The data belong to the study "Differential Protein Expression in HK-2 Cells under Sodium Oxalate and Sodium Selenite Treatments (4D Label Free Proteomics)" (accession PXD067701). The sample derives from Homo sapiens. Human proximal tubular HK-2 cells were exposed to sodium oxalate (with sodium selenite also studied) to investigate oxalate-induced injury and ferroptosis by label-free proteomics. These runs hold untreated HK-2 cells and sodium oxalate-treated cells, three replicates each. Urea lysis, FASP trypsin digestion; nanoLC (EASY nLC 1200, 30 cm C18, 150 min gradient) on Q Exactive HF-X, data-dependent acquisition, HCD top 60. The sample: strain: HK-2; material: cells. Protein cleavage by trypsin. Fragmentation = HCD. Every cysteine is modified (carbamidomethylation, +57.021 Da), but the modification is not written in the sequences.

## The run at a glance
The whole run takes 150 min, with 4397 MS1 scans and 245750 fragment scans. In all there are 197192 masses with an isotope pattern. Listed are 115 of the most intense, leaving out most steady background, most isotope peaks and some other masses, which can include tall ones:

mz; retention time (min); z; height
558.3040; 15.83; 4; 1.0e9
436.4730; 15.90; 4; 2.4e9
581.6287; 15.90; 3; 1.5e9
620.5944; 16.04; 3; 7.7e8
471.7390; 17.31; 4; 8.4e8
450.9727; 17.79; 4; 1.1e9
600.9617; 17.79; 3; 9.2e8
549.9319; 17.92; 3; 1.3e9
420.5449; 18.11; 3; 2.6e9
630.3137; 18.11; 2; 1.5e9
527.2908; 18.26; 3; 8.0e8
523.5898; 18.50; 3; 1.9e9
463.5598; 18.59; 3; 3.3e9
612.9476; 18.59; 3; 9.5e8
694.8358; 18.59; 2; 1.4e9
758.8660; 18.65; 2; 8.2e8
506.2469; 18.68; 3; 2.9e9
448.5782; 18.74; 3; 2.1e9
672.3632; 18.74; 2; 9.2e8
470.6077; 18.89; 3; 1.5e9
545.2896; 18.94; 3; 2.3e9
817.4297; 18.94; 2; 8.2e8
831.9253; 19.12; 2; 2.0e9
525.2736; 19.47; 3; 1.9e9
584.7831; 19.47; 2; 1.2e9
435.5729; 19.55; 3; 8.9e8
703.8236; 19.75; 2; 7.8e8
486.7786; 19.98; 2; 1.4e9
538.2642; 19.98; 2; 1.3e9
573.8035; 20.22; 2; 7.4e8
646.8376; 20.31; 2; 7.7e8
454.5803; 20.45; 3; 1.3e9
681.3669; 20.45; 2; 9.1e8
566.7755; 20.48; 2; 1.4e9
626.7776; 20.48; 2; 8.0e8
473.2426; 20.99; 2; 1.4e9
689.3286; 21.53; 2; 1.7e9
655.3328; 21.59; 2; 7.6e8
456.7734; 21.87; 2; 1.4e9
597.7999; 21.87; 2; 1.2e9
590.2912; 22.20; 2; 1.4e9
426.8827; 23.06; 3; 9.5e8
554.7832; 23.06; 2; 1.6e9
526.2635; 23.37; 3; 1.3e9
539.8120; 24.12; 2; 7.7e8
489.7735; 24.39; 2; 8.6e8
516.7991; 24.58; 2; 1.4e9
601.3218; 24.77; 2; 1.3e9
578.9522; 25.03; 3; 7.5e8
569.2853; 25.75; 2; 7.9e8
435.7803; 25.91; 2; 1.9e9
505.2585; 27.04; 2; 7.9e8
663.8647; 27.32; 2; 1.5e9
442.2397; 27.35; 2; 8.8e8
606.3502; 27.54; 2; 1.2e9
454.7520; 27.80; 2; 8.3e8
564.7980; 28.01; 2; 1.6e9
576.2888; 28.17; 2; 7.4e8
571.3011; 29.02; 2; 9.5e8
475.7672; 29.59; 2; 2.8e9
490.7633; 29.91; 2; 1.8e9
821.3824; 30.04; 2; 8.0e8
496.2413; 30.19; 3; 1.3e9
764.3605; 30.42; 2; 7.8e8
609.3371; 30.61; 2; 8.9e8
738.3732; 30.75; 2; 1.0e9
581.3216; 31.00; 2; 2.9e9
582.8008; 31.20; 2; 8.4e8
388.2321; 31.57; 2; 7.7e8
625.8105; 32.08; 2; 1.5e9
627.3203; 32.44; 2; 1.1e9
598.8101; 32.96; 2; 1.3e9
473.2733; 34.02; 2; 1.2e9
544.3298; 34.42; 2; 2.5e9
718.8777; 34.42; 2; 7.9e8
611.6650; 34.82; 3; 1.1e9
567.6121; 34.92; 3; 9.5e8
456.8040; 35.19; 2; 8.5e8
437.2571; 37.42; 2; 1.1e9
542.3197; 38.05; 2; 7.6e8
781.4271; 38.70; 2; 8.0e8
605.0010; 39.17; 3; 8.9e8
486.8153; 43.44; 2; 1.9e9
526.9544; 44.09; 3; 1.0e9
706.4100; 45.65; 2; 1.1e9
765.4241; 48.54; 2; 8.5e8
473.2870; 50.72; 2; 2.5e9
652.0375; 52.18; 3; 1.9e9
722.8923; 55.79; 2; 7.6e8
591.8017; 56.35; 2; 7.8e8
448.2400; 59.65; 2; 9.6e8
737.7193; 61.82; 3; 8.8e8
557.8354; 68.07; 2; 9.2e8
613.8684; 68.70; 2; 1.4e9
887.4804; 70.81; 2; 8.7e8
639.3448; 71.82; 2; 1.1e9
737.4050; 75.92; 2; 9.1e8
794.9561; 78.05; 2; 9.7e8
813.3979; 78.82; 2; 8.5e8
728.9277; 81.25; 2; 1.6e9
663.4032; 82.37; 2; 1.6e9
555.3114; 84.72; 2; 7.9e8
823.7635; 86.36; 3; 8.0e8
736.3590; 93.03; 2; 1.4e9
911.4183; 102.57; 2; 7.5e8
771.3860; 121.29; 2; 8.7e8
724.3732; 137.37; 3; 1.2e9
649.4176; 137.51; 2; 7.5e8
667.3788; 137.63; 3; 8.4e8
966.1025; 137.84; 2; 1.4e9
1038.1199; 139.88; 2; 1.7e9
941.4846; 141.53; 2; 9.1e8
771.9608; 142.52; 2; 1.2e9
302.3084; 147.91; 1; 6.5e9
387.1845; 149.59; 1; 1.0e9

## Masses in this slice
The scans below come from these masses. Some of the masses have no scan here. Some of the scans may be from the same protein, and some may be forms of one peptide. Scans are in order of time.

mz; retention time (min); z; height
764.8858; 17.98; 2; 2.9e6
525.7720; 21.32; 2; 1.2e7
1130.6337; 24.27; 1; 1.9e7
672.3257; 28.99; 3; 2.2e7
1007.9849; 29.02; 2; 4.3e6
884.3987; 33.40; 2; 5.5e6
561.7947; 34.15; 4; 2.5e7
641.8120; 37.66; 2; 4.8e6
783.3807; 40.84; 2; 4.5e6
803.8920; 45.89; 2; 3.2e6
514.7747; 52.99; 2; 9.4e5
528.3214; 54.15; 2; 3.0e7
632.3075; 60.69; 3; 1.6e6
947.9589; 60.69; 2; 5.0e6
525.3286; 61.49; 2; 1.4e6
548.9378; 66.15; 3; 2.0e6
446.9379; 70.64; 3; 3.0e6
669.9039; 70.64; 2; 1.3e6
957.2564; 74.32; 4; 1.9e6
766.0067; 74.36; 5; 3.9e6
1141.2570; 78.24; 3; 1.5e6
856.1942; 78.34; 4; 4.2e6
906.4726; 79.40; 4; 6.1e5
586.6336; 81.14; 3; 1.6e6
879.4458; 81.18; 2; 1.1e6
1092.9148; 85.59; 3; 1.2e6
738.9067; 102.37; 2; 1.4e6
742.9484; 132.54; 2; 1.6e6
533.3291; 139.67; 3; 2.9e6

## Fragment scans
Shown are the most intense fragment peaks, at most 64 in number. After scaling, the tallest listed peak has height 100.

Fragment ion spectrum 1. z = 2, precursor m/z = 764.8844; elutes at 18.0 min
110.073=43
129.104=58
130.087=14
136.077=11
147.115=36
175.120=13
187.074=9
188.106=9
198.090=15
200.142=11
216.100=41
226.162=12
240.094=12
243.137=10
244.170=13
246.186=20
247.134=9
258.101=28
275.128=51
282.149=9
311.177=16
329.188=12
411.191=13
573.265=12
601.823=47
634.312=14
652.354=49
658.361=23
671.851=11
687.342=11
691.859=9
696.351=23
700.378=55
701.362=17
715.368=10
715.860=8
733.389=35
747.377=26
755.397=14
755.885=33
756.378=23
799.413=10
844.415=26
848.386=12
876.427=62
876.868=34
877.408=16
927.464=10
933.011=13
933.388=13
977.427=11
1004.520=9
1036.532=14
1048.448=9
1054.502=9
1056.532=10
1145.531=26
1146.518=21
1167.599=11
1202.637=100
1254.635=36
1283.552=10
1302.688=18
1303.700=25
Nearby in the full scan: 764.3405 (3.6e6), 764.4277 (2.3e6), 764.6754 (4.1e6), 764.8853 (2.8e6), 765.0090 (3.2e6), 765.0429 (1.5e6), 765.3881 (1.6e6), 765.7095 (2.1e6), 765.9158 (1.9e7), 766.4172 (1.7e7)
Peak annotations:
* 110.073 = H immonium
* 129.104 = y1-H2O
* 130.087 = y1-NH3
* 136.077 = Y immonium
* 147.115 = y1
* 246.186 = y2
* 247.134 = a2
* 275.128 = b2
* 687.342 = y12-H2O^2+
* 696.351 = y12^2+
* 755.885 = precursor-H2O^2+
* 756.378 = precursor-NH3^2+
* 1054.502 = y9
* 1167.599 = y10
* 1254.635 = y11
Peptide: HHSITESVNYDVK
Est. probability: 99%
Source protein: Nuclear pore complex protein Nup133 (NUP133, Q8WUM0)

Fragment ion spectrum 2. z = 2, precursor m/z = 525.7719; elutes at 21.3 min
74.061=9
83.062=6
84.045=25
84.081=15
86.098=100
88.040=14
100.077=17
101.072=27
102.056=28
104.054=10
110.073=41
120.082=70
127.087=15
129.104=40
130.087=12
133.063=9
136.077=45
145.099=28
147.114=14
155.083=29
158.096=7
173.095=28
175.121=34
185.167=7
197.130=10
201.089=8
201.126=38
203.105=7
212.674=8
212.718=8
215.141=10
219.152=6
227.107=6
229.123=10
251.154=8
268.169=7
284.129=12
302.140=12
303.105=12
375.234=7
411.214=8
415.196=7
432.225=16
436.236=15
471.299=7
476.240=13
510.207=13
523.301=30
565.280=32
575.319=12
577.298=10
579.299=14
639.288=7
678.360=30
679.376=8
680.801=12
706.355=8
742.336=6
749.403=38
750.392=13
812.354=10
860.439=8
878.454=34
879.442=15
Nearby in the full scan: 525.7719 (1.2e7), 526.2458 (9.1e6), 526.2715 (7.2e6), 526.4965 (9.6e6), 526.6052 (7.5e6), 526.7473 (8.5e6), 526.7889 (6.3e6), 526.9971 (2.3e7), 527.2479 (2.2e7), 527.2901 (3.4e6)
Peak annotations:
* 74.061 = T immonium
* 84.045 = E-H2O immonium
* 86.098 = L/I immonium
* 102.056 = E immonium
* 120.082 = F immonium
* 145.099 = a2
* 155.083 = b2-H2O
* 158.096 = y1-NH3
* 173.095 = b2
* 175.121 = y1
* 201.089 = int. EA
* 284.129 = b3-H2O
* 302.140 = b3
* 436.236 = y3
* 565.280 = y4
* 678.360 = y5
* 749.403 = y6
* 860.439 = y7-H2O
* 878.454 = y7
Peptide: ATEAIENFR
Est. probability: 99%
Source protein: ATP-dependent translocase ABCB1 (ABCB1, P08183)

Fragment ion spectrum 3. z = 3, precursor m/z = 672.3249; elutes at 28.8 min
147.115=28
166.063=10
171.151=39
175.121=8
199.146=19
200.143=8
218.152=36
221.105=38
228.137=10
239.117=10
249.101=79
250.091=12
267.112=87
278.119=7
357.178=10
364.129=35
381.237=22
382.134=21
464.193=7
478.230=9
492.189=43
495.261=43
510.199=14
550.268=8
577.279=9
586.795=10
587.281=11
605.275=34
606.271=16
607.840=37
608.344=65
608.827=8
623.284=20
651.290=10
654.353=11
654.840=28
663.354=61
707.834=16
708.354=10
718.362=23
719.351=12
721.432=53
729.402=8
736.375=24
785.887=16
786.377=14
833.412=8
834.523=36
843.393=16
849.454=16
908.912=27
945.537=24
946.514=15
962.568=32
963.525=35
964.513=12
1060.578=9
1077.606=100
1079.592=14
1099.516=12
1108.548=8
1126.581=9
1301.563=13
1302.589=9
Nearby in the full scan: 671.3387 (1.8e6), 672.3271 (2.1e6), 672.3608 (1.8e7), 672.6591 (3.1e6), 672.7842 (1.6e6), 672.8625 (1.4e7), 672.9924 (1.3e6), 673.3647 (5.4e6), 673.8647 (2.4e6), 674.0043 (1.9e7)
Peak annotations:
* 171.151 = a2
* 175.121 = y1
* 199.146 = b2
* 651.290 = y10^2+
* 707.834 = y11^2+
* 785.887 = y13^2+
* 833.412 = y6
* 843.393 = y14^2+
* 908.912 = y15^2+
* 1099.516 = y8
* 1301.563 = y10
Peptide: VVMDGVISDHECQELQR
Est. probability: 90%
Source protein: Prolyl 3-hydroxylase 1 (P3H1, Q32P28)

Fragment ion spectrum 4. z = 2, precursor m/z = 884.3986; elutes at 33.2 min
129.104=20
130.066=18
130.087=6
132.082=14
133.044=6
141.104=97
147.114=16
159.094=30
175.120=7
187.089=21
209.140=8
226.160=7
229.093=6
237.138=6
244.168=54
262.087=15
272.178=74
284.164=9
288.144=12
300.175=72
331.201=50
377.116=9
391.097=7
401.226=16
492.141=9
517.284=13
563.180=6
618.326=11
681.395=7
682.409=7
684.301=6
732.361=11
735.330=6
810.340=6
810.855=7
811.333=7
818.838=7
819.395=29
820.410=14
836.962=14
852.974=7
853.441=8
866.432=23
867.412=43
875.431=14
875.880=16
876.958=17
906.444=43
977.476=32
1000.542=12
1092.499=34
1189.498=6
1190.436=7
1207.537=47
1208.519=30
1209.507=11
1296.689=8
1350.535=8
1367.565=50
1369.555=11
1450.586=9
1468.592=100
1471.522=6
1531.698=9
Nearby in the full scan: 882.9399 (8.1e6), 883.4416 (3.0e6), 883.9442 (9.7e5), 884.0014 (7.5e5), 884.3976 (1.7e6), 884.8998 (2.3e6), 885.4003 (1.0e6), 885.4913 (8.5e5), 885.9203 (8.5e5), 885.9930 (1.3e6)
Peak annotations:
* 129.104 = y1-H2O
* 130.087 = y1-NH3
* 133.044 = C(cam) immonium
* 147.114 = y1
* 159.094 = W immonium
* 244.168 = y2
* 262.087 = int. TC
* 272.178 = a2
* 300.175 = b2
* 331.201 = y3
* 377.116 = int. TCD
* 391.097 = int. CDD
* 401.226 = b3
* 492.141 = int. TCDD
* 517.284 = y4
* 618.326 = y5
* 732.361 = y6
* 818.838 = y14-H2O^2+
* 819.395 = y7
* 875.880 = precursor-NH3^2+
* 906.444 = y8
* 977.476 = y9
* 1092.499 = y10
* 1189.498 = y11-H2O
* 1207.537 = y11
* 1350.535 = y12-NH3
* 1367.565 = y12
* 1450.586 = y13-H2O
* 1468.592 = y13
Peptide: IWTCDDASSNTWSPK
Est. probability: 99%
Source protein: Protein SEC13 homolog (SEC13, P55735)

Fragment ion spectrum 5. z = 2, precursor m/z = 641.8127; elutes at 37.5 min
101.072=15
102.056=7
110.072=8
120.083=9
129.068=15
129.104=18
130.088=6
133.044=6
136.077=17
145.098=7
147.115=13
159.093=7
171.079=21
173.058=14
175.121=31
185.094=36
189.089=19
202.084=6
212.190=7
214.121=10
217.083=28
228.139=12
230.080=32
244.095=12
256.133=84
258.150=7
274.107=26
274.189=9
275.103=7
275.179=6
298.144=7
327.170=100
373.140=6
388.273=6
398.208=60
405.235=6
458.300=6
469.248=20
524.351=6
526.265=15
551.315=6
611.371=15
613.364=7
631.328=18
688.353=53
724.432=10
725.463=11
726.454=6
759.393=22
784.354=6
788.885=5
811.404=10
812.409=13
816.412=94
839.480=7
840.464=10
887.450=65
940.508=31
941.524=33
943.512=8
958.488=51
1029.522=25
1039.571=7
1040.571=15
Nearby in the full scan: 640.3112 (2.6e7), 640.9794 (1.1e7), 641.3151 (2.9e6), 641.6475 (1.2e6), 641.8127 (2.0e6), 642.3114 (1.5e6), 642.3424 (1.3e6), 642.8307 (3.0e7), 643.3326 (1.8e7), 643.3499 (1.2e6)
Peak annotations:
* 101.072 = Q immonium
* 102.056 = E immonium
* 129.104 = y1-H2O
* 130.088 = y1-NH3
* 136.077 = Y immonium
* 147.115 = y1
* 202.084 = a2
* 230.080 = b2
* 551.315 = y4
* 811.404 = y6
Peptide: DNLEMEYLQK
Est. probability: 45%
Source protein: Nuclear pore complex protein Nup133 (NUP133, Q8WUM0), if the peptide is right

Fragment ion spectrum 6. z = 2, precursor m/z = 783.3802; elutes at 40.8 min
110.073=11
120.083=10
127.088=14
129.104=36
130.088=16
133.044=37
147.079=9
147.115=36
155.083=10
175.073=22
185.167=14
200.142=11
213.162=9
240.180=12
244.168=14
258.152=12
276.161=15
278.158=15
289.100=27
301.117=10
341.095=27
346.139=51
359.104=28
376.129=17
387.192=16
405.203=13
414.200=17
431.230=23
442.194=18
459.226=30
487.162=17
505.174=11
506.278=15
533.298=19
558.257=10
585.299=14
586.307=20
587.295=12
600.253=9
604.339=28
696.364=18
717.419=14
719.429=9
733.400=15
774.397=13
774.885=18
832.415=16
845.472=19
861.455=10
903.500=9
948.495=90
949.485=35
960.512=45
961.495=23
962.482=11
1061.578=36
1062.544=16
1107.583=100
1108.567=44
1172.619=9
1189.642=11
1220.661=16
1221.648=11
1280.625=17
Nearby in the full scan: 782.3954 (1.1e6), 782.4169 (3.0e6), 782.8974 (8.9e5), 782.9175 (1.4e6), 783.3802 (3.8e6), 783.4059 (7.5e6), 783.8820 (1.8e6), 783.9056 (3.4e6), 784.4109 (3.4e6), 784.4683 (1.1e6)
Peak annotations:
* 129.104 = y1-H2O
* 130.088 = y1-NH3
* 133.044 = C(cam) immonium
* 147.115 = y1
* 278.158 = y2
* 359.104 = b3-H2O
* 431.230 = y7^2+
* 487.162 = b4-H2O
* 505.174 = b4
* 506.278 = y4
* 586.307 = y10-H2O^2+
* 600.253 = b5-H2O
* 733.400 = y6
* 861.455 = y7
* 948.495 = y8
* 1061.578 = y9
* 1172.619 = y10-NH3
* 1189.642 = y10
Peptide: ESCQISQNLDIMK
Est. probability: 99%
Source protein: Cordon-bleu protein-like 1 (COBLL1, Q53SF7)

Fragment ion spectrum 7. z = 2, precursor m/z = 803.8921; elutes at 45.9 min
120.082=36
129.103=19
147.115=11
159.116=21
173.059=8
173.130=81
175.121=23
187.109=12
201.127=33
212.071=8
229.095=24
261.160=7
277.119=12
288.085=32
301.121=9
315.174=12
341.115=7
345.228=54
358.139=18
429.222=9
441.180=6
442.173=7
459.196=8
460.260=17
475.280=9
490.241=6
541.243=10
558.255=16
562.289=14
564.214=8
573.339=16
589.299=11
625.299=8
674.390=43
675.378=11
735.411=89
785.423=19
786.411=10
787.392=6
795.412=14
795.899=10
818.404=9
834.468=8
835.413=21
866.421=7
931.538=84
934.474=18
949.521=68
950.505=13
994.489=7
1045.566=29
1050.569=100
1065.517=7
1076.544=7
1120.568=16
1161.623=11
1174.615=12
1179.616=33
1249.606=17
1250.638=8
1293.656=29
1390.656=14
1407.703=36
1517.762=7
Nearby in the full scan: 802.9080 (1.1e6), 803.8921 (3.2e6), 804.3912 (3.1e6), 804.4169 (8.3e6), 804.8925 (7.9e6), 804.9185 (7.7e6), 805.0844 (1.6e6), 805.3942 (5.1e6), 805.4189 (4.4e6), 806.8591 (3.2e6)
Peak annotations:
* 129.103 = y1-H2O
* 147.115 = y1
* 159.116 = a2
* 187.109 = b2
* 261.160 = y2
* 562.289 = y5
* 675.378 = y6
* 835.413 = y7
* 934.474 = y8
* 1120.568 = y9
Peptide: SVDGQWVCISDVNK
Est. probability: 90%
Source protein: Protein SEC13 homolog (SEC13, P55735)

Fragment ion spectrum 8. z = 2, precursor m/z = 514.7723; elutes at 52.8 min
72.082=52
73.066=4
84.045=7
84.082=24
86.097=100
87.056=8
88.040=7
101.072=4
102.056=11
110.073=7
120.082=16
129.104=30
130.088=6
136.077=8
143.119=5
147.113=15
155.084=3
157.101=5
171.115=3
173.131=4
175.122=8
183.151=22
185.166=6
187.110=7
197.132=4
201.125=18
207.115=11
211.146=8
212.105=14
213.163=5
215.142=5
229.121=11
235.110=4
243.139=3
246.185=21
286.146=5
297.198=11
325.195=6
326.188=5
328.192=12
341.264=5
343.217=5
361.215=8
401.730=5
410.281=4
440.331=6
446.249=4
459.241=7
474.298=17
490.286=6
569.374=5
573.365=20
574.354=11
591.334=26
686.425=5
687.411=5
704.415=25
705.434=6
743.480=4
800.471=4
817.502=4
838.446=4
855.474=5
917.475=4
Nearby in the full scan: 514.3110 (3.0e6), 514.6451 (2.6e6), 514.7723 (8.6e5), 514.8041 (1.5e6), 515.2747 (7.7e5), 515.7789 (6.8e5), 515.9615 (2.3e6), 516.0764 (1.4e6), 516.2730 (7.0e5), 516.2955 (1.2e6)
Peak annotations: no assignments
Peptide: unknown

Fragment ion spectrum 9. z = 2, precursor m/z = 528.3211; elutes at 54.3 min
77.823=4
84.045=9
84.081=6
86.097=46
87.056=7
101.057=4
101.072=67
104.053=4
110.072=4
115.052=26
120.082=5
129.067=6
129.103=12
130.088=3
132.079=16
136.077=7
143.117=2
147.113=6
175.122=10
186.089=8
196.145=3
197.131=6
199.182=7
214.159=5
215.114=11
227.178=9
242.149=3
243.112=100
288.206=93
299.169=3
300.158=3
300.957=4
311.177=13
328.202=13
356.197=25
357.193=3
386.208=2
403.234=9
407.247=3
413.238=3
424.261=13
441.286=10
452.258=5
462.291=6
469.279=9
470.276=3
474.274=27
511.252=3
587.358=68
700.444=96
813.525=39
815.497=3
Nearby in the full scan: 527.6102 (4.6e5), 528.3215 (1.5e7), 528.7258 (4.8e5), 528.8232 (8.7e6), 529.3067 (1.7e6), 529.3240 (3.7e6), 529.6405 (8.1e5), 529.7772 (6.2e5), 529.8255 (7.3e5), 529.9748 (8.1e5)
Peak annotations:
* 84.045 = Q-NH3 immonium
* 86.097 = L/I immonium
* 87.056 = a2
* 101.072 = Q immonium
* 115.052 = b2
* 175.122 = y1
* 186.089 = int. GQ
* 199.182 = int. IL-CO
* 215.114 = a3
* 227.178 = int. IL
* 243.112 = b3
* 288.206 = y2
* 300.158 = int. IAD
* 328.202 = a4
* 356.197 = b4
* 386.208 = y3-NH3
* 403.234 = y3
* 441.286 = a5
* 452.258 = b5-NH3
* 462.291 = y8-H2O^2+
* 469.279 = b5
* 474.274 = y4
* 587.358 = y5
* 700.444 = y6
* 813.525 = y7
Peptide: GGQILIADLR
Est. probability: 99%
Source protein: Protein SEC13 homolog (SEC13, P55735)

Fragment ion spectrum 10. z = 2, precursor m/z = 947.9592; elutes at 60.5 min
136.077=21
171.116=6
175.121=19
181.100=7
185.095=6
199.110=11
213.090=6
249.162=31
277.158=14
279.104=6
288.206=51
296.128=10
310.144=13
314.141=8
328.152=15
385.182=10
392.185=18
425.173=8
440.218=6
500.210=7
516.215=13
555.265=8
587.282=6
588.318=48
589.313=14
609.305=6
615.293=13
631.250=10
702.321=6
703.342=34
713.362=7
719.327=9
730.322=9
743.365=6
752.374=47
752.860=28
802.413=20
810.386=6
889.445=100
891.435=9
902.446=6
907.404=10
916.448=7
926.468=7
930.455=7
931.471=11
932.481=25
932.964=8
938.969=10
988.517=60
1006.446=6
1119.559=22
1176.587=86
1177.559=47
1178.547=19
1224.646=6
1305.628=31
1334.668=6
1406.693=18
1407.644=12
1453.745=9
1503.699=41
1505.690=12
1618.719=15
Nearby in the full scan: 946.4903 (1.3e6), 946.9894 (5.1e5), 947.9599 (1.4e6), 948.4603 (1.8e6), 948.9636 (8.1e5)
Peak annotations:
* 136.077 = Y immonium
* 171.116 = int. PT-CO
* 175.121 = y1
* 181.100 = int. PT-H2O
* 185.095 = int. DP-CO
* 199.110 = int. PT
* 213.090 = int. DP
* 249.162 = a2
* 277.158 = b2
* 288.206 = y2
* 310.144 = int. PTE-H2O
* 328.152 = int. PTE
* 392.185 = b3
* 516.215 = int. PTEGM
* 588.318 = y5
* 703.342 = y6
* 719.327 = b6
* 743.365 = y14-H2O^2+
* 752.374 = y14^2+
* 802.413 = y7
* 889.445 = y8
* 907.404 = b8
* 988.517 = y9
* 1006.446 = b9
* 1119.559 = y10
* 1176.587 = y11
* 1305.628 = y12
* 1406.693 = y13
* 1503.699 = y14
Peptide: LYDPTEGMVSVDGQDIR
Est. probability: 99%
Source protein: ATP-dependent translocase ABCB1 (ABCB1, P08183)

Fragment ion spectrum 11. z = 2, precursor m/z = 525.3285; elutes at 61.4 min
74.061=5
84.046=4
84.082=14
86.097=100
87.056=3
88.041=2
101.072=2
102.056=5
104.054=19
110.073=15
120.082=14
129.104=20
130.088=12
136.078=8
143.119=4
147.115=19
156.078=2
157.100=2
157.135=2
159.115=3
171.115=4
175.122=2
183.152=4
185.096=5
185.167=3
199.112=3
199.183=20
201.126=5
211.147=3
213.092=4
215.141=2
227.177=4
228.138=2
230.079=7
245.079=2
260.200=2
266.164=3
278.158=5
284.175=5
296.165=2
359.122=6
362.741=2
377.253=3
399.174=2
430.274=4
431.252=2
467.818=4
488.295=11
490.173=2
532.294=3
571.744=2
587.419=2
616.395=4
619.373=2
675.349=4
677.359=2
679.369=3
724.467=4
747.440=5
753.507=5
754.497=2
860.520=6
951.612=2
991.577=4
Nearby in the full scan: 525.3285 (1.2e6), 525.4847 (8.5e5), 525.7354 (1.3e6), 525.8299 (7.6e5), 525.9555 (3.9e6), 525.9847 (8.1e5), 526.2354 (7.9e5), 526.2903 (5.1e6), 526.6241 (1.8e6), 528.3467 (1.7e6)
Peak annotations:
* 74.061 = T immonium
* 84.082 = K-NH3 immonium
* 86.097 = L/I immonium
* 88.041 = a1
* 110.073 = H immonium
* 129.104 = y1-H2O
* 130.088 = y1-NH3
* 147.115 = y1
* 185.096 = a2
* 213.092 = b2
* 260.200 = y2
* 362.741 = y6^2+
* 467.818 = y8^2+
* 587.419 = y5
* 677.359 = b6
* 724.467 = y6
Peptide: DPLHTLLLK
Est. probability: 70%
Source protein: Cordon-bleu protein-like 1 (COBLL1, Q53SF7), if the peptide is right

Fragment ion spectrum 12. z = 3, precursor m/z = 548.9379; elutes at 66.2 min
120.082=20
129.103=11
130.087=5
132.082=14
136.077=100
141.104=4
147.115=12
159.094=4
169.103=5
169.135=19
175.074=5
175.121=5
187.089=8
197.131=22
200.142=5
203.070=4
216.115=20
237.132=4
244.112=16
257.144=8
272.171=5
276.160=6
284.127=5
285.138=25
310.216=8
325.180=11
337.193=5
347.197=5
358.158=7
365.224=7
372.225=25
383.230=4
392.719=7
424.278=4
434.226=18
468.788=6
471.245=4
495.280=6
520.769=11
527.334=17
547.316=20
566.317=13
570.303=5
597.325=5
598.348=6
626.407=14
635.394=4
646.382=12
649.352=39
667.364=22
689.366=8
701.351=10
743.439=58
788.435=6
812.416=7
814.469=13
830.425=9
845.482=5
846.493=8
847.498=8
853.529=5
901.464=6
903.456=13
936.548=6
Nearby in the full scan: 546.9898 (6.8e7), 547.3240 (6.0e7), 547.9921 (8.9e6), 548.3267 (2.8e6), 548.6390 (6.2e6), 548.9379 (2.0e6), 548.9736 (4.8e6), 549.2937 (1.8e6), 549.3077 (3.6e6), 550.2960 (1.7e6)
Peak annotations:
* 120.082 = F immonium
* 159.094 = W immonium
* 175.121 = y1
* 216.115 = a2
* 244.112 = b2
* 520.769 = y9^2+
* 570.303 = y10^2+
* 689.366 = y6
* 701.351 = y12^2+
* 788.435 = y7
* 903.456 = y8
Peptide: GWFDVHDVGELNTR
Est. probability: 95%
Source protein: ATP-dependent translocase ABCB1 (ABCB1, P08183)

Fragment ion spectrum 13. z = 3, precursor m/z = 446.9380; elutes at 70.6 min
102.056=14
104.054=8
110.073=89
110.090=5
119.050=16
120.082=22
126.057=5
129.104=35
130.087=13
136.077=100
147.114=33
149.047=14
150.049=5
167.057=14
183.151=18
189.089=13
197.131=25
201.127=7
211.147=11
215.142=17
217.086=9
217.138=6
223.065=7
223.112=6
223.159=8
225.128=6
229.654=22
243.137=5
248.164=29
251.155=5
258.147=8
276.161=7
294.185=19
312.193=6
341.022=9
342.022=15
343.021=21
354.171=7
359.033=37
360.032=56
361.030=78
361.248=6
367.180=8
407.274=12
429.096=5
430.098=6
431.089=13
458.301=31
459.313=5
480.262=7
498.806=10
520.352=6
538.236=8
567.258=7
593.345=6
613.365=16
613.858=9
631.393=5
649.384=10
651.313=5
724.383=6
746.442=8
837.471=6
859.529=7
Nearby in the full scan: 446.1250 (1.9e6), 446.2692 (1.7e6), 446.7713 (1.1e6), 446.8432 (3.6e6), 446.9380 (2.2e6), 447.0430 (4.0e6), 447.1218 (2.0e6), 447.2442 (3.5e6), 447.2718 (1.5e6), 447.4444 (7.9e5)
Peak annotations:
* 102.056 = E immonium
* 104.054 = M immonium
* 110.073 = H immonium
* 129.104 = y1-H2O
* 130.087 = y1-NH3
* 147.114 = y1
* 201.127 = b2
* 258.147 = y2-H2O
* 276.161 = y2
* 480.262 = b5
* 498.806 = y8^2+
* 593.345 = b6
* 613.365 = y11^2+
* 746.442 = y6
* 837.471 = b8
* 859.529 = y7
Peptide: ISAAHIIMIIEK
Est. probability: 99%
Source protein: ATP-dependent translocase ABCB1 (ABCB1, P08183)

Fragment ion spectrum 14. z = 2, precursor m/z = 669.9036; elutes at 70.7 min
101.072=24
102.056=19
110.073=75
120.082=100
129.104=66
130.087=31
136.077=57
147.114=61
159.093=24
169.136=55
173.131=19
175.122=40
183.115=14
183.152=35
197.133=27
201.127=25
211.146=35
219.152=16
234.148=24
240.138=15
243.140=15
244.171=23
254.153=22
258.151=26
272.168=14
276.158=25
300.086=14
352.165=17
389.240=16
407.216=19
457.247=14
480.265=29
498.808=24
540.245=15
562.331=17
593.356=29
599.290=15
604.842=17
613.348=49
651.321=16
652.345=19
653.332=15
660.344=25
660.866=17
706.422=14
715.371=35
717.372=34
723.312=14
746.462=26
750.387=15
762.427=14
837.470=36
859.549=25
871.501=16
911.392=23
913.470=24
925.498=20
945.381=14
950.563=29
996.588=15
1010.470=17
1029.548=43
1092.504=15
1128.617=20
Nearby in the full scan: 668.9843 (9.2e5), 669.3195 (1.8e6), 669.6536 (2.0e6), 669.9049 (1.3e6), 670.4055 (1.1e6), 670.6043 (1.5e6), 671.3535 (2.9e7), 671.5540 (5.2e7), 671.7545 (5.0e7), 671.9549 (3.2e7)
Same neutral mass as scan 13, at another charge and at about the same time. Shared peaks include scan 13's b2, b5, b6, b8, y1, y2, y7 and y8^2+.
Peak annotations:
* 102.056 = E immonium
* 110.073 = H immonium
* 129.104 = y1-H2O
* 130.087 = y1-NH3
* 147.114 = y1
* 173.131 = a2
* 183.115 = b2-H2O
* 201.127 = b2
* 244.171 = a3
* 254.153 = b3-H2O
* 258.151 = y2-H2O
* 272.168 = b3
* 276.158 = y2
* 389.240 = y3
* 480.265 = b5
* 498.808 = y8^2+
* 593.356 = b6
* 604.842 = y11-NH3^2+
* 613.348 = y11^2+
* 706.422 = b7
* 746.462 = y6
* 837.470 = b8
* 859.549 = y7
* 950.563 = b9
* 996.588 = y8
Peptide: ISAAHIIMIIEK
Est. probability: 99%
Source protein: ATP-dependent translocase ABCB1 (ABCB1, P08183)

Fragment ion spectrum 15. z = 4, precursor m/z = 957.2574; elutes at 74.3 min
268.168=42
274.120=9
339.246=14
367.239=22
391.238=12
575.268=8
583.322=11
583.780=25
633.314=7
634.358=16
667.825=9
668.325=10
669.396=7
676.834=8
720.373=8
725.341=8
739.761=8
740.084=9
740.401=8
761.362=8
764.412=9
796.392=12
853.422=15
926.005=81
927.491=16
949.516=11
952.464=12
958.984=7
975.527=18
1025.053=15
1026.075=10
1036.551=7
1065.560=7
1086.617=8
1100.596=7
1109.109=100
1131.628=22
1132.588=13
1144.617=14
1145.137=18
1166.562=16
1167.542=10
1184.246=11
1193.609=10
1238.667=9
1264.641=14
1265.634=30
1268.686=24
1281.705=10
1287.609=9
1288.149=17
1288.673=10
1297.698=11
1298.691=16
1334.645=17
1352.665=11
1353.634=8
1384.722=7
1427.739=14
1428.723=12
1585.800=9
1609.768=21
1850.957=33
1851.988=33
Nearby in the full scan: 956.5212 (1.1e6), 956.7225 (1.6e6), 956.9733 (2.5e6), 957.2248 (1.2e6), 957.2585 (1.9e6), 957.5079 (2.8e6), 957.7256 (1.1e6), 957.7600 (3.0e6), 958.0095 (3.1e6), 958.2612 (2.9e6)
Peak annotations:
* 268.168 = int. PAV
* 274.120 = int. SW
* 367.239 = int. PAVV
* 575.268 = b11-NH3^2+
* 583.780 = b11^2+
* 633.314 = b12^2+
* 634.358 = y5
* 667.825 = b13-H2O^2+
* 668.325 = b13-NH3^2+
* 676.834 = b13^2+
* 740.401 = y13-NH3^2+
* 761.362 = b14-NH3^2+
* 764.412 = b7
* 796.392 = b15-H2O^2+
* 926.005 = y17^2+
* 975.527 = y18^2+
* 1025.053 = y19^2+
* 1065.560 = b21^2+
* 1100.596 = y21-NH3^2+
* 1109.109 = y21^2+
* 1131.628 = y10
* 1144.617 = y22^2+
* 1166.562 = b11
* 1265.634 = b12
* 1268.686 = y11
* 1334.645 = b13-H2O
* 1352.665 = b13
* 1609.768 = b15
* 1850.957 = y17
Peptide: INNAHTIGCNAVSWAPAVVPGSLIDHPSGQKPNYIK
Est. probability: 90%
Source protein: Protein SEC13 homolog (SEC13, P55735)

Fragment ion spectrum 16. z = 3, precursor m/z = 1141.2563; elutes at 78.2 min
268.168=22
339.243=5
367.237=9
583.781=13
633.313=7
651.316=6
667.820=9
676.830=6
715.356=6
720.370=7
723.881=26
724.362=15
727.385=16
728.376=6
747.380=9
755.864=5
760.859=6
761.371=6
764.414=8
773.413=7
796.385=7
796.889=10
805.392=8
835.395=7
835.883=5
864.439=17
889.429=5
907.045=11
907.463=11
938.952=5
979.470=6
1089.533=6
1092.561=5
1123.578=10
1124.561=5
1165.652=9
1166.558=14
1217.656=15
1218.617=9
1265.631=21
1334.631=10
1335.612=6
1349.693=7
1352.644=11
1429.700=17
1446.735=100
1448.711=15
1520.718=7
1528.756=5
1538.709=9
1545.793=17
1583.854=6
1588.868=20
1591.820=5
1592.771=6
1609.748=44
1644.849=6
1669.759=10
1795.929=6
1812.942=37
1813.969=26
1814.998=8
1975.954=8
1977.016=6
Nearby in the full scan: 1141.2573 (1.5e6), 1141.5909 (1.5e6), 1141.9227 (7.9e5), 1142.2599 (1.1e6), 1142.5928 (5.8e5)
Relative to scan 15, the neutral mass is about 404.25 Da lighter. Recurring here: scan 15's b7, b11, b11^2+, b12, b12^2+, b13, b13^2+ and b15. Shifted by that mass, divided by the ion's charge: scan 15's y10 to 727.385 (y7 here), y11 to 864.439 (y8 here), y17^2+ to 723.881 (y14^2+ here), y18^2+ to 773.413 (y15^2+ here).
Peak annotations:
* 268.168 = int. PAV
* 367.237 = int. PAVV
* 583.781 = b11^2+
* 633.313 = b12^2+
* 651.316 = b6
* 667.820 = b13-H2O^2+
* 676.830 = b13^2+
* 715.356 = y14-NH3^2+
* 723.881 = y14^2+
* 727.385 = y7
* 747.380 = b7-NH3
* 760.859 = b14-H2O^2+
* 764.414 = b7
* 773.413 = y15^2+
* 796.385 = b15-H2O^2+
* 796.889 = b15-NH3^2+
* 805.392 = b15^2+
* 864.439 = y8
* 889.429 = b17^2+
* 938.952 = b18^2+
* 979.470 = y9
* 1092.561 = y10
* 1166.558 = b11
* 1265.631 = b12
* 1334.631 = b13-H2O
* 1335.612 = b13-NH3
* 1349.693 = y13
* 1352.644 = b13
* 1429.700 = y14-NH3
* 1446.735 = y14
* 1520.718 = b14-H2O
* 1528.756 = y15-NH3
* 1538.709 = b14
* 1545.793 = y15
* 1592.771 = b15-NH3
* 1609.748 = b15
* 1644.849 = y16
* 1795.929 = y18-NH3
* 1812.942 = y18
* 1975.954 = b19
Peptide: INNAHTIGCNAVSWAPAVVPGSLIDHPSGQKPN
Est. probability: 90%
Source protein: Protein SEC13 homolog (SEC13, P55735)

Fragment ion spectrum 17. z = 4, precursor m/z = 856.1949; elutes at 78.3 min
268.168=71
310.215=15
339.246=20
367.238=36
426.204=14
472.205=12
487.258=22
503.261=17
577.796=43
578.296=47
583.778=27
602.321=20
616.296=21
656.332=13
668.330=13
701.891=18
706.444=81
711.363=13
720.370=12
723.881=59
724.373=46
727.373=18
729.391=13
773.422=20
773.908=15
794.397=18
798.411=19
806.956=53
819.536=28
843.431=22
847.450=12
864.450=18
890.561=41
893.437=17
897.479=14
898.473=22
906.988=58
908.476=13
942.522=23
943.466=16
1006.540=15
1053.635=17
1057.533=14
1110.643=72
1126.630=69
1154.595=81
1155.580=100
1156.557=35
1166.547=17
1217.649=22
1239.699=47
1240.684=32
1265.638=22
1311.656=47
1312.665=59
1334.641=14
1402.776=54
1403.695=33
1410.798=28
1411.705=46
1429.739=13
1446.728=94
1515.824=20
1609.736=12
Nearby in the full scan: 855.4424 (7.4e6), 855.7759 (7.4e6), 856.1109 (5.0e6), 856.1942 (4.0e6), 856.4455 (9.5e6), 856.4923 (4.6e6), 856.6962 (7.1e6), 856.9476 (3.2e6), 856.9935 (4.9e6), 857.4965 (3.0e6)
Same neutral mass as scan 16, at another charge and at about the same time. Shared peaks include scan 16's b11, b11^2+, b15, y7, y14 and y14^2+.
Peak annotations:
* 268.168 = int. PAV
* 367.238 = int. PAVV
* 583.778 = b11^2+
* 723.881 = y14^2+
* 727.373 = y7
* 898.473 = y18-NH3^2+
* 906.988 = y18^2+
* 1155.580 = y23-NH3^2+
* 1166.547 = b11
* 1334.641 = b13-H2O
* 1446.728 = y14
* 1609.736 = b15
Peptide: INNAHTIGCNAVSWAPAVVPGSLIDHPSGQKPN
Est. probability: 60%
Source protein: Protein SEC13 homolog (SEC13, P55735), if the peptide is right

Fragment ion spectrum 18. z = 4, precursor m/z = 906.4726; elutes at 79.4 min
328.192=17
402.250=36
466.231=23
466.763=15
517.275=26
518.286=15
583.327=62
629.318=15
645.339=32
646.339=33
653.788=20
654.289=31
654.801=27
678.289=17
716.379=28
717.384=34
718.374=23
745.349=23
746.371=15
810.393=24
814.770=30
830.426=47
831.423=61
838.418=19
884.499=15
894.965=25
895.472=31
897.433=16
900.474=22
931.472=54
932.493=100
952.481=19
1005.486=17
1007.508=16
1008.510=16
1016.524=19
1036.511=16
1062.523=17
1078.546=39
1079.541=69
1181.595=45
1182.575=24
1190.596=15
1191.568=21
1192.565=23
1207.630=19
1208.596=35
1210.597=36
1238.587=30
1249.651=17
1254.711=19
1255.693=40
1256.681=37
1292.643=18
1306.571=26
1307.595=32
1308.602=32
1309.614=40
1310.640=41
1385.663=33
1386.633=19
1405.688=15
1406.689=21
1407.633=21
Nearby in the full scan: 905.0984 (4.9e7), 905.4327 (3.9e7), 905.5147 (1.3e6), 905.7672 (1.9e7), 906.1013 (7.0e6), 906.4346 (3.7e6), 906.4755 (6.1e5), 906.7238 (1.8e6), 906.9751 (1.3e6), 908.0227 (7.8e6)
Peak annotations:
* 583.327 = y5
* 814.770 = y22^3+
* 1007.508 = y18-H2O^2+
* 1008.510 = y27^3+
* 1016.524 = y18^2+
* 1181.595 = b11
* 1210.597 = y11
* 1292.643 = b24^2+
Peptide: SQGTLIIHSEDPLTVKDPICAHGNDDLLPPVDR
Est. probability: 60%
Source protein: Cordon-bleu protein-like 1 (COBLL1, Q53SF7), if the peptide is right

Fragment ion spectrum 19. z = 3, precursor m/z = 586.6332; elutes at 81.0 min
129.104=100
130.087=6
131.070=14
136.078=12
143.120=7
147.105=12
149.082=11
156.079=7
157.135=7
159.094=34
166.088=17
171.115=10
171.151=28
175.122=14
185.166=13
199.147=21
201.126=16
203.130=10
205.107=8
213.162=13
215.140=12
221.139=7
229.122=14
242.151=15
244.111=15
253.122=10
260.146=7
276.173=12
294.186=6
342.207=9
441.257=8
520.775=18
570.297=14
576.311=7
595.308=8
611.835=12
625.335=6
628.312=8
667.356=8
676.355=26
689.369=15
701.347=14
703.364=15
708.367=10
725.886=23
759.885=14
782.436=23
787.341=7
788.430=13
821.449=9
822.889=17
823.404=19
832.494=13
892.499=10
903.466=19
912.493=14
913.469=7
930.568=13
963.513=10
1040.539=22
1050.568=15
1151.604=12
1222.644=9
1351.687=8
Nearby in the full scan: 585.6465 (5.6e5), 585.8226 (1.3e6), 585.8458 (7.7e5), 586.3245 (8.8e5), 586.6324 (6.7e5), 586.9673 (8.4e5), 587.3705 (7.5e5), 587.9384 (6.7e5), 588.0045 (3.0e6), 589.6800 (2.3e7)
Relative to scan 12, the neutral mass is about 113.09 Da heavier. Recurring here: scan 12's y1, y6, y7, y8, y10^2+ and y12^2+.
Peak annotations:
* 143.120 = a2
* 159.094 = W immonium
* 171.115 = b2
* 175.122 = y1
* 276.173 = y2
* 570.297 = y10^2+
* 689.369 = y6
* 701.347 = y12^2+
* 788.430 = y7
* 822.889 = y14^2+
* 903.466 = y8
* 1040.539 = y9
Peptide: IGWFDVHDVGELNTR
Est. probability: 99%
Source protein: ATP-dependent translocase ABCB1 (ABCB1, P08183)

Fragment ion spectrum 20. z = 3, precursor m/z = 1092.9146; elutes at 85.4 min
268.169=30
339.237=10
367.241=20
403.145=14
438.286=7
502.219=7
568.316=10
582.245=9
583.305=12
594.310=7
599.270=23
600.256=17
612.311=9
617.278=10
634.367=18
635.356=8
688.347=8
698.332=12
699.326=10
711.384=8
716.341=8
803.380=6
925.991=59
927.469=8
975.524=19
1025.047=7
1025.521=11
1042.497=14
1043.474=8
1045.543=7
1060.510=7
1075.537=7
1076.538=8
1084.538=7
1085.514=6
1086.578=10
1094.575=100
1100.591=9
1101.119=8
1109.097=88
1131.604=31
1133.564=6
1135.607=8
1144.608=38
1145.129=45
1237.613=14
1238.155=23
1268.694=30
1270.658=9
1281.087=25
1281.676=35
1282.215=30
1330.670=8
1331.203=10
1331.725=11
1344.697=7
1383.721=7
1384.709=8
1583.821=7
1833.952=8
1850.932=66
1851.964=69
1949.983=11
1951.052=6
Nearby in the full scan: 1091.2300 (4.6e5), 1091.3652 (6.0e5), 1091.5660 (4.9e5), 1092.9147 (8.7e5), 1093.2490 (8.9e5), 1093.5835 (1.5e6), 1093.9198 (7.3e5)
Against scan 15, this peptide measures about 549.28 Da lighter. The peaks in common include scan 15's y5, y10, y11, y17^2+, y18^2+, y19^2+, y21^2+ and y22^2+. Shifted by that mass: that scan's b11 to 617.278 (b6 here), b12 to 716.341 (b7 here), b13 to 803.380 (b8 here).
Peak annotations:
* 583.305 = int. PGSLID
* 599.270 = b6-H2O
* 600.256 = b6-NH3
* 617.278 = b6
* 634.367 = y5
* 688.347 = a7
* 698.332 = b7-H2O
* 699.326 = b7-NH3
* 716.341 = b7
* 803.380 = b8
* 925.991 = y17^2+
* 975.524 = y18^2+
* 1025.047 = y19^2+
* 1042.497 = b10-H2O
* 1043.474 = b10-NH3
* 1100.591 = y21-NH3^2+
* 1109.097 = y21^2+
* 1131.604 = y10
* 1135.607 = y22-H2O^2+
* 1144.608 = y22^2+
* 1268.694 = y11
* 1383.721 = y12
* 1833.952 = y17-NH3
Peptide: TIGCNAVSWAPAVVPGSLIDHPSGQKPNYIK
Est. probability: 90%
Source protein: Protein SEC13 homolog (SEC13, P55735)

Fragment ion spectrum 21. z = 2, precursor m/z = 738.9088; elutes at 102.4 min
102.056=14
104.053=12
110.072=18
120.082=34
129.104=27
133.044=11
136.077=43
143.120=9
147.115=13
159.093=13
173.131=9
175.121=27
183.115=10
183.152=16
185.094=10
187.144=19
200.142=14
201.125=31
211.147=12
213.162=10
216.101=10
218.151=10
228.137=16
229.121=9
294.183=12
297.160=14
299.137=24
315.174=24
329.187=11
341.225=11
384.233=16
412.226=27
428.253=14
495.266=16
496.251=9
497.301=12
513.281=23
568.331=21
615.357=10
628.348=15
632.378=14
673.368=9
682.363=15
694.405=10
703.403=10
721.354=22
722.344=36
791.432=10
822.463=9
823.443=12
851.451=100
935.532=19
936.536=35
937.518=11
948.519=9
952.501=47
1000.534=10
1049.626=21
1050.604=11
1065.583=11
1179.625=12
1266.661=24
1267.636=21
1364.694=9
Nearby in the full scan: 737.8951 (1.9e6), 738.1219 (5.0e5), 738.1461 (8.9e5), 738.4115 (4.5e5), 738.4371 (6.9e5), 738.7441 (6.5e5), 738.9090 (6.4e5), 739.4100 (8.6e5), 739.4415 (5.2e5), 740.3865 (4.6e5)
Peak annotations:
* 120.082 = F immonium
* 175.121 = y1
* 183.152 = a2
* 211.147 = b2
* 299.137 = int. PSN
* 329.187 = int. NLT
* 412.226 = b4
* 568.331 = y4
* 682.363 = y12^2+
* 851.451 = y7
* 952.501 = y8
* 1065.583 = y9
* 1179.625 = y10
* 1266.661 = y11
Peptide: IPSNLTPADVFFR
Est. probability: 99%
Source protein: Nuclear pore complex protein Nup133 (NUP133, Q8WUM0)

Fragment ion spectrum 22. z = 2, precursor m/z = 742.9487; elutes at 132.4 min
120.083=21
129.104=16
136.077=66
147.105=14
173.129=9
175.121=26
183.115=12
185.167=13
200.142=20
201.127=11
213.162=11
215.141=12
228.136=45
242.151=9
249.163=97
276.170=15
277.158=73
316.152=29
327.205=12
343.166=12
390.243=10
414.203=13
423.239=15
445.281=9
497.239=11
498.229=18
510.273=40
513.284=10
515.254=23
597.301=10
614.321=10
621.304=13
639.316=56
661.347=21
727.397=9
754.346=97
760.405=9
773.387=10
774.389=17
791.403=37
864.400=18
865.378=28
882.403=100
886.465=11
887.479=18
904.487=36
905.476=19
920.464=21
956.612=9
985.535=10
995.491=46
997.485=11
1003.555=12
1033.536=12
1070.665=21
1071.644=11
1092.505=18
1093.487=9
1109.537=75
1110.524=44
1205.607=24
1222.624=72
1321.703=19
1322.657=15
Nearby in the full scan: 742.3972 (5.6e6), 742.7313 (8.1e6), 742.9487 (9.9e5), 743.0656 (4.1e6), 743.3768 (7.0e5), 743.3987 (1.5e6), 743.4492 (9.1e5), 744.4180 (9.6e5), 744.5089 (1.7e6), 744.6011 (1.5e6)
Peak annotations:
* 129.104 = y1-H2O
* 316.152 = b3
* 445.281 = y4
* 956.612 = y9
* 1070.665 = y10
Peptide: SDLVNTAILIALNK
Est. probability: 45%
Source protein: Nuclear pore complex protein Nup133 (NUP133, Q8WUM0), if the peptide is right

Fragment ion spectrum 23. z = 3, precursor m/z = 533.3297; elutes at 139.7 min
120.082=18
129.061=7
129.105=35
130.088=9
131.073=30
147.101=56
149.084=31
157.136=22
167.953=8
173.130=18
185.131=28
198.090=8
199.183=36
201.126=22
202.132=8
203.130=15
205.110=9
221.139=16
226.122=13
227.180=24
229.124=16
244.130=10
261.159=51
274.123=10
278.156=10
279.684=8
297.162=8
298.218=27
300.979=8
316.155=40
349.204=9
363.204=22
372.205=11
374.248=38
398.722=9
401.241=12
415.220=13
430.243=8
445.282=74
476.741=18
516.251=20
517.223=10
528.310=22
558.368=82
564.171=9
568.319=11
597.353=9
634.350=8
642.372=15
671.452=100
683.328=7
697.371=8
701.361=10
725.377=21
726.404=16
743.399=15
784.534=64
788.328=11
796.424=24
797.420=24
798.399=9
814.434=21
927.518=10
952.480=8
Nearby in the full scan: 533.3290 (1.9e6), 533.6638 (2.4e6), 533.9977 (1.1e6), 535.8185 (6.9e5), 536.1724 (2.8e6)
Peak annotations:
* 129.105 = y1-H2O
* 130.088 = y1-NH3
* 157.136 = int. AI-CO
* 173.130 = a2
* 185.131 = int. AI
* 199.183 = int. IL-CO
* 201.126 = b2
* 227.180 = int. IL
* 244.130 = y2-NH3
* 261.159 = y2
* 279.684 = y5^2+
* 298.218 = int. AIL
* 316.155 = b3
* 374.248 = y3
* 415.220 = int. SDLV
* 445.282 = y4
* 528.310 = b5
* 558.368 = y5
* 671.452 = y6
* 725.377 = b7-H2O
* 743.399 = b7
* 784.534 = y7
* 796.424 = b8-H2O
* 797.420 = b8-NH3
* 814.434 = b8
* 927.518 = b9
Peptide: LSDLVNTAILIALNK
Est. probability: 99%
Source protein: Nuclear pore complex protein Nup133 (NUP133, Q8WUM0)

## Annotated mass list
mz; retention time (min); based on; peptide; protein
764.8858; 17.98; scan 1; HHSITESVNYDVK; NUP133
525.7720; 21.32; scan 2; ATEAIENFR; ABCB1
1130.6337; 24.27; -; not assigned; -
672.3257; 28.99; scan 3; VVMDGVISDHECQELQR; P3H1
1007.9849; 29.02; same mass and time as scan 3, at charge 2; VVMDGVISDHECQELQR; P3H1
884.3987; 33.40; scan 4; IWTCDDASSNTWSPK; SEC13
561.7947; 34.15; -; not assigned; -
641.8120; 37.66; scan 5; DNLEMEYLQK (only a guess); NUP133, if the peptide is right
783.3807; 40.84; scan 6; ESCQISQNLDIMK; COBLL1
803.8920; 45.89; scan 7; SVDGQWVCISDVNK; SEC13
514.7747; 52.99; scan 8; not assigned; -
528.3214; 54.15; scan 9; GGQILIADLR; SEC13
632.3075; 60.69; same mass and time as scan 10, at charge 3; LYDPTEGMVSVDGQDIR; ABCB1
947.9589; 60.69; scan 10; LYDPTEGMVSVDGQDIR; ABCB1
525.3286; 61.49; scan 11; DPLHTLLLK (uncertain); COBLL1, if the peptide is right
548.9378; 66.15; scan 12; GWFDVHDVGELNTR; ABCB1
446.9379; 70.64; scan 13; ISAAHIIMIIEK; ABCB1
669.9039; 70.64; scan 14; ISAAHIIMIIEK; ABCB1
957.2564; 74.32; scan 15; INNAHTIGCNAVSWAPAVVPGSLIDHPSGQKPNYIK; SEC13
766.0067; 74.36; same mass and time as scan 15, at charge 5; INNAHTIGCNAVSWAPAVVPGSLIDHPSGQKPNYIK; SEC13
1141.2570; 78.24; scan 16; INNAHTIGCNAVSWAPAVVPGSLIDHPSGQKPN; SEC13
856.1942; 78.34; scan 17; INNAHTIGCNAVSWAPAVVPGSLIDHPSGQKPN (uncertain); SEC13, if the peptide is right
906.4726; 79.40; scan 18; SQGTLIIHSEDPLTVKDPICAHGNDDLLPPVDR (uncertain); COBLL1, if the peptide is right
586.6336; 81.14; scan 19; IGWFDVHDVGELNTR; ABCB1
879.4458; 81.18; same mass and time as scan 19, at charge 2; IGWFDVHDVGELNTR; ABCB1
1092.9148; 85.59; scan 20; TIGCNAVSWAPAVVPGSLIDHPSGQKPNYIK; SEC13
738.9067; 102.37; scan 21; IPSNLTPADVFFR; NUP133
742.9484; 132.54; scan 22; SDLVNTAILIALNK (only a guess); NUP133, if the peptide is right
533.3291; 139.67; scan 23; LSDLVNTAILIALNK; NUP133

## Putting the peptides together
- Scans 1, 21 and 23: 3 peptides of Nuclear pore complex protein Nup133 (NUP133, Q8WUM0). These scans cover residues 70-82, 660-674 and 679-691 of its 1156 residues. Scans 5 and 22 may belong here too.
- Scans 2, 10, 12, 13, 14 and 19: 5 peptides of ATP-dependent translocase ABCB1 (ABCB1, P08183). These scans cover residues 160-174, 443-459, 897-905 and 1003-1014 of its 1280 residues.
- Scans 4, 7, 9, 15, 16 and 20: 6 peptides of Protein SEC13 homolog (SEC13, P55735). These scans cover residues 45-54, 145-180, 242-256 and 292-305 of its 322 residues. Scan 17 may belong here too.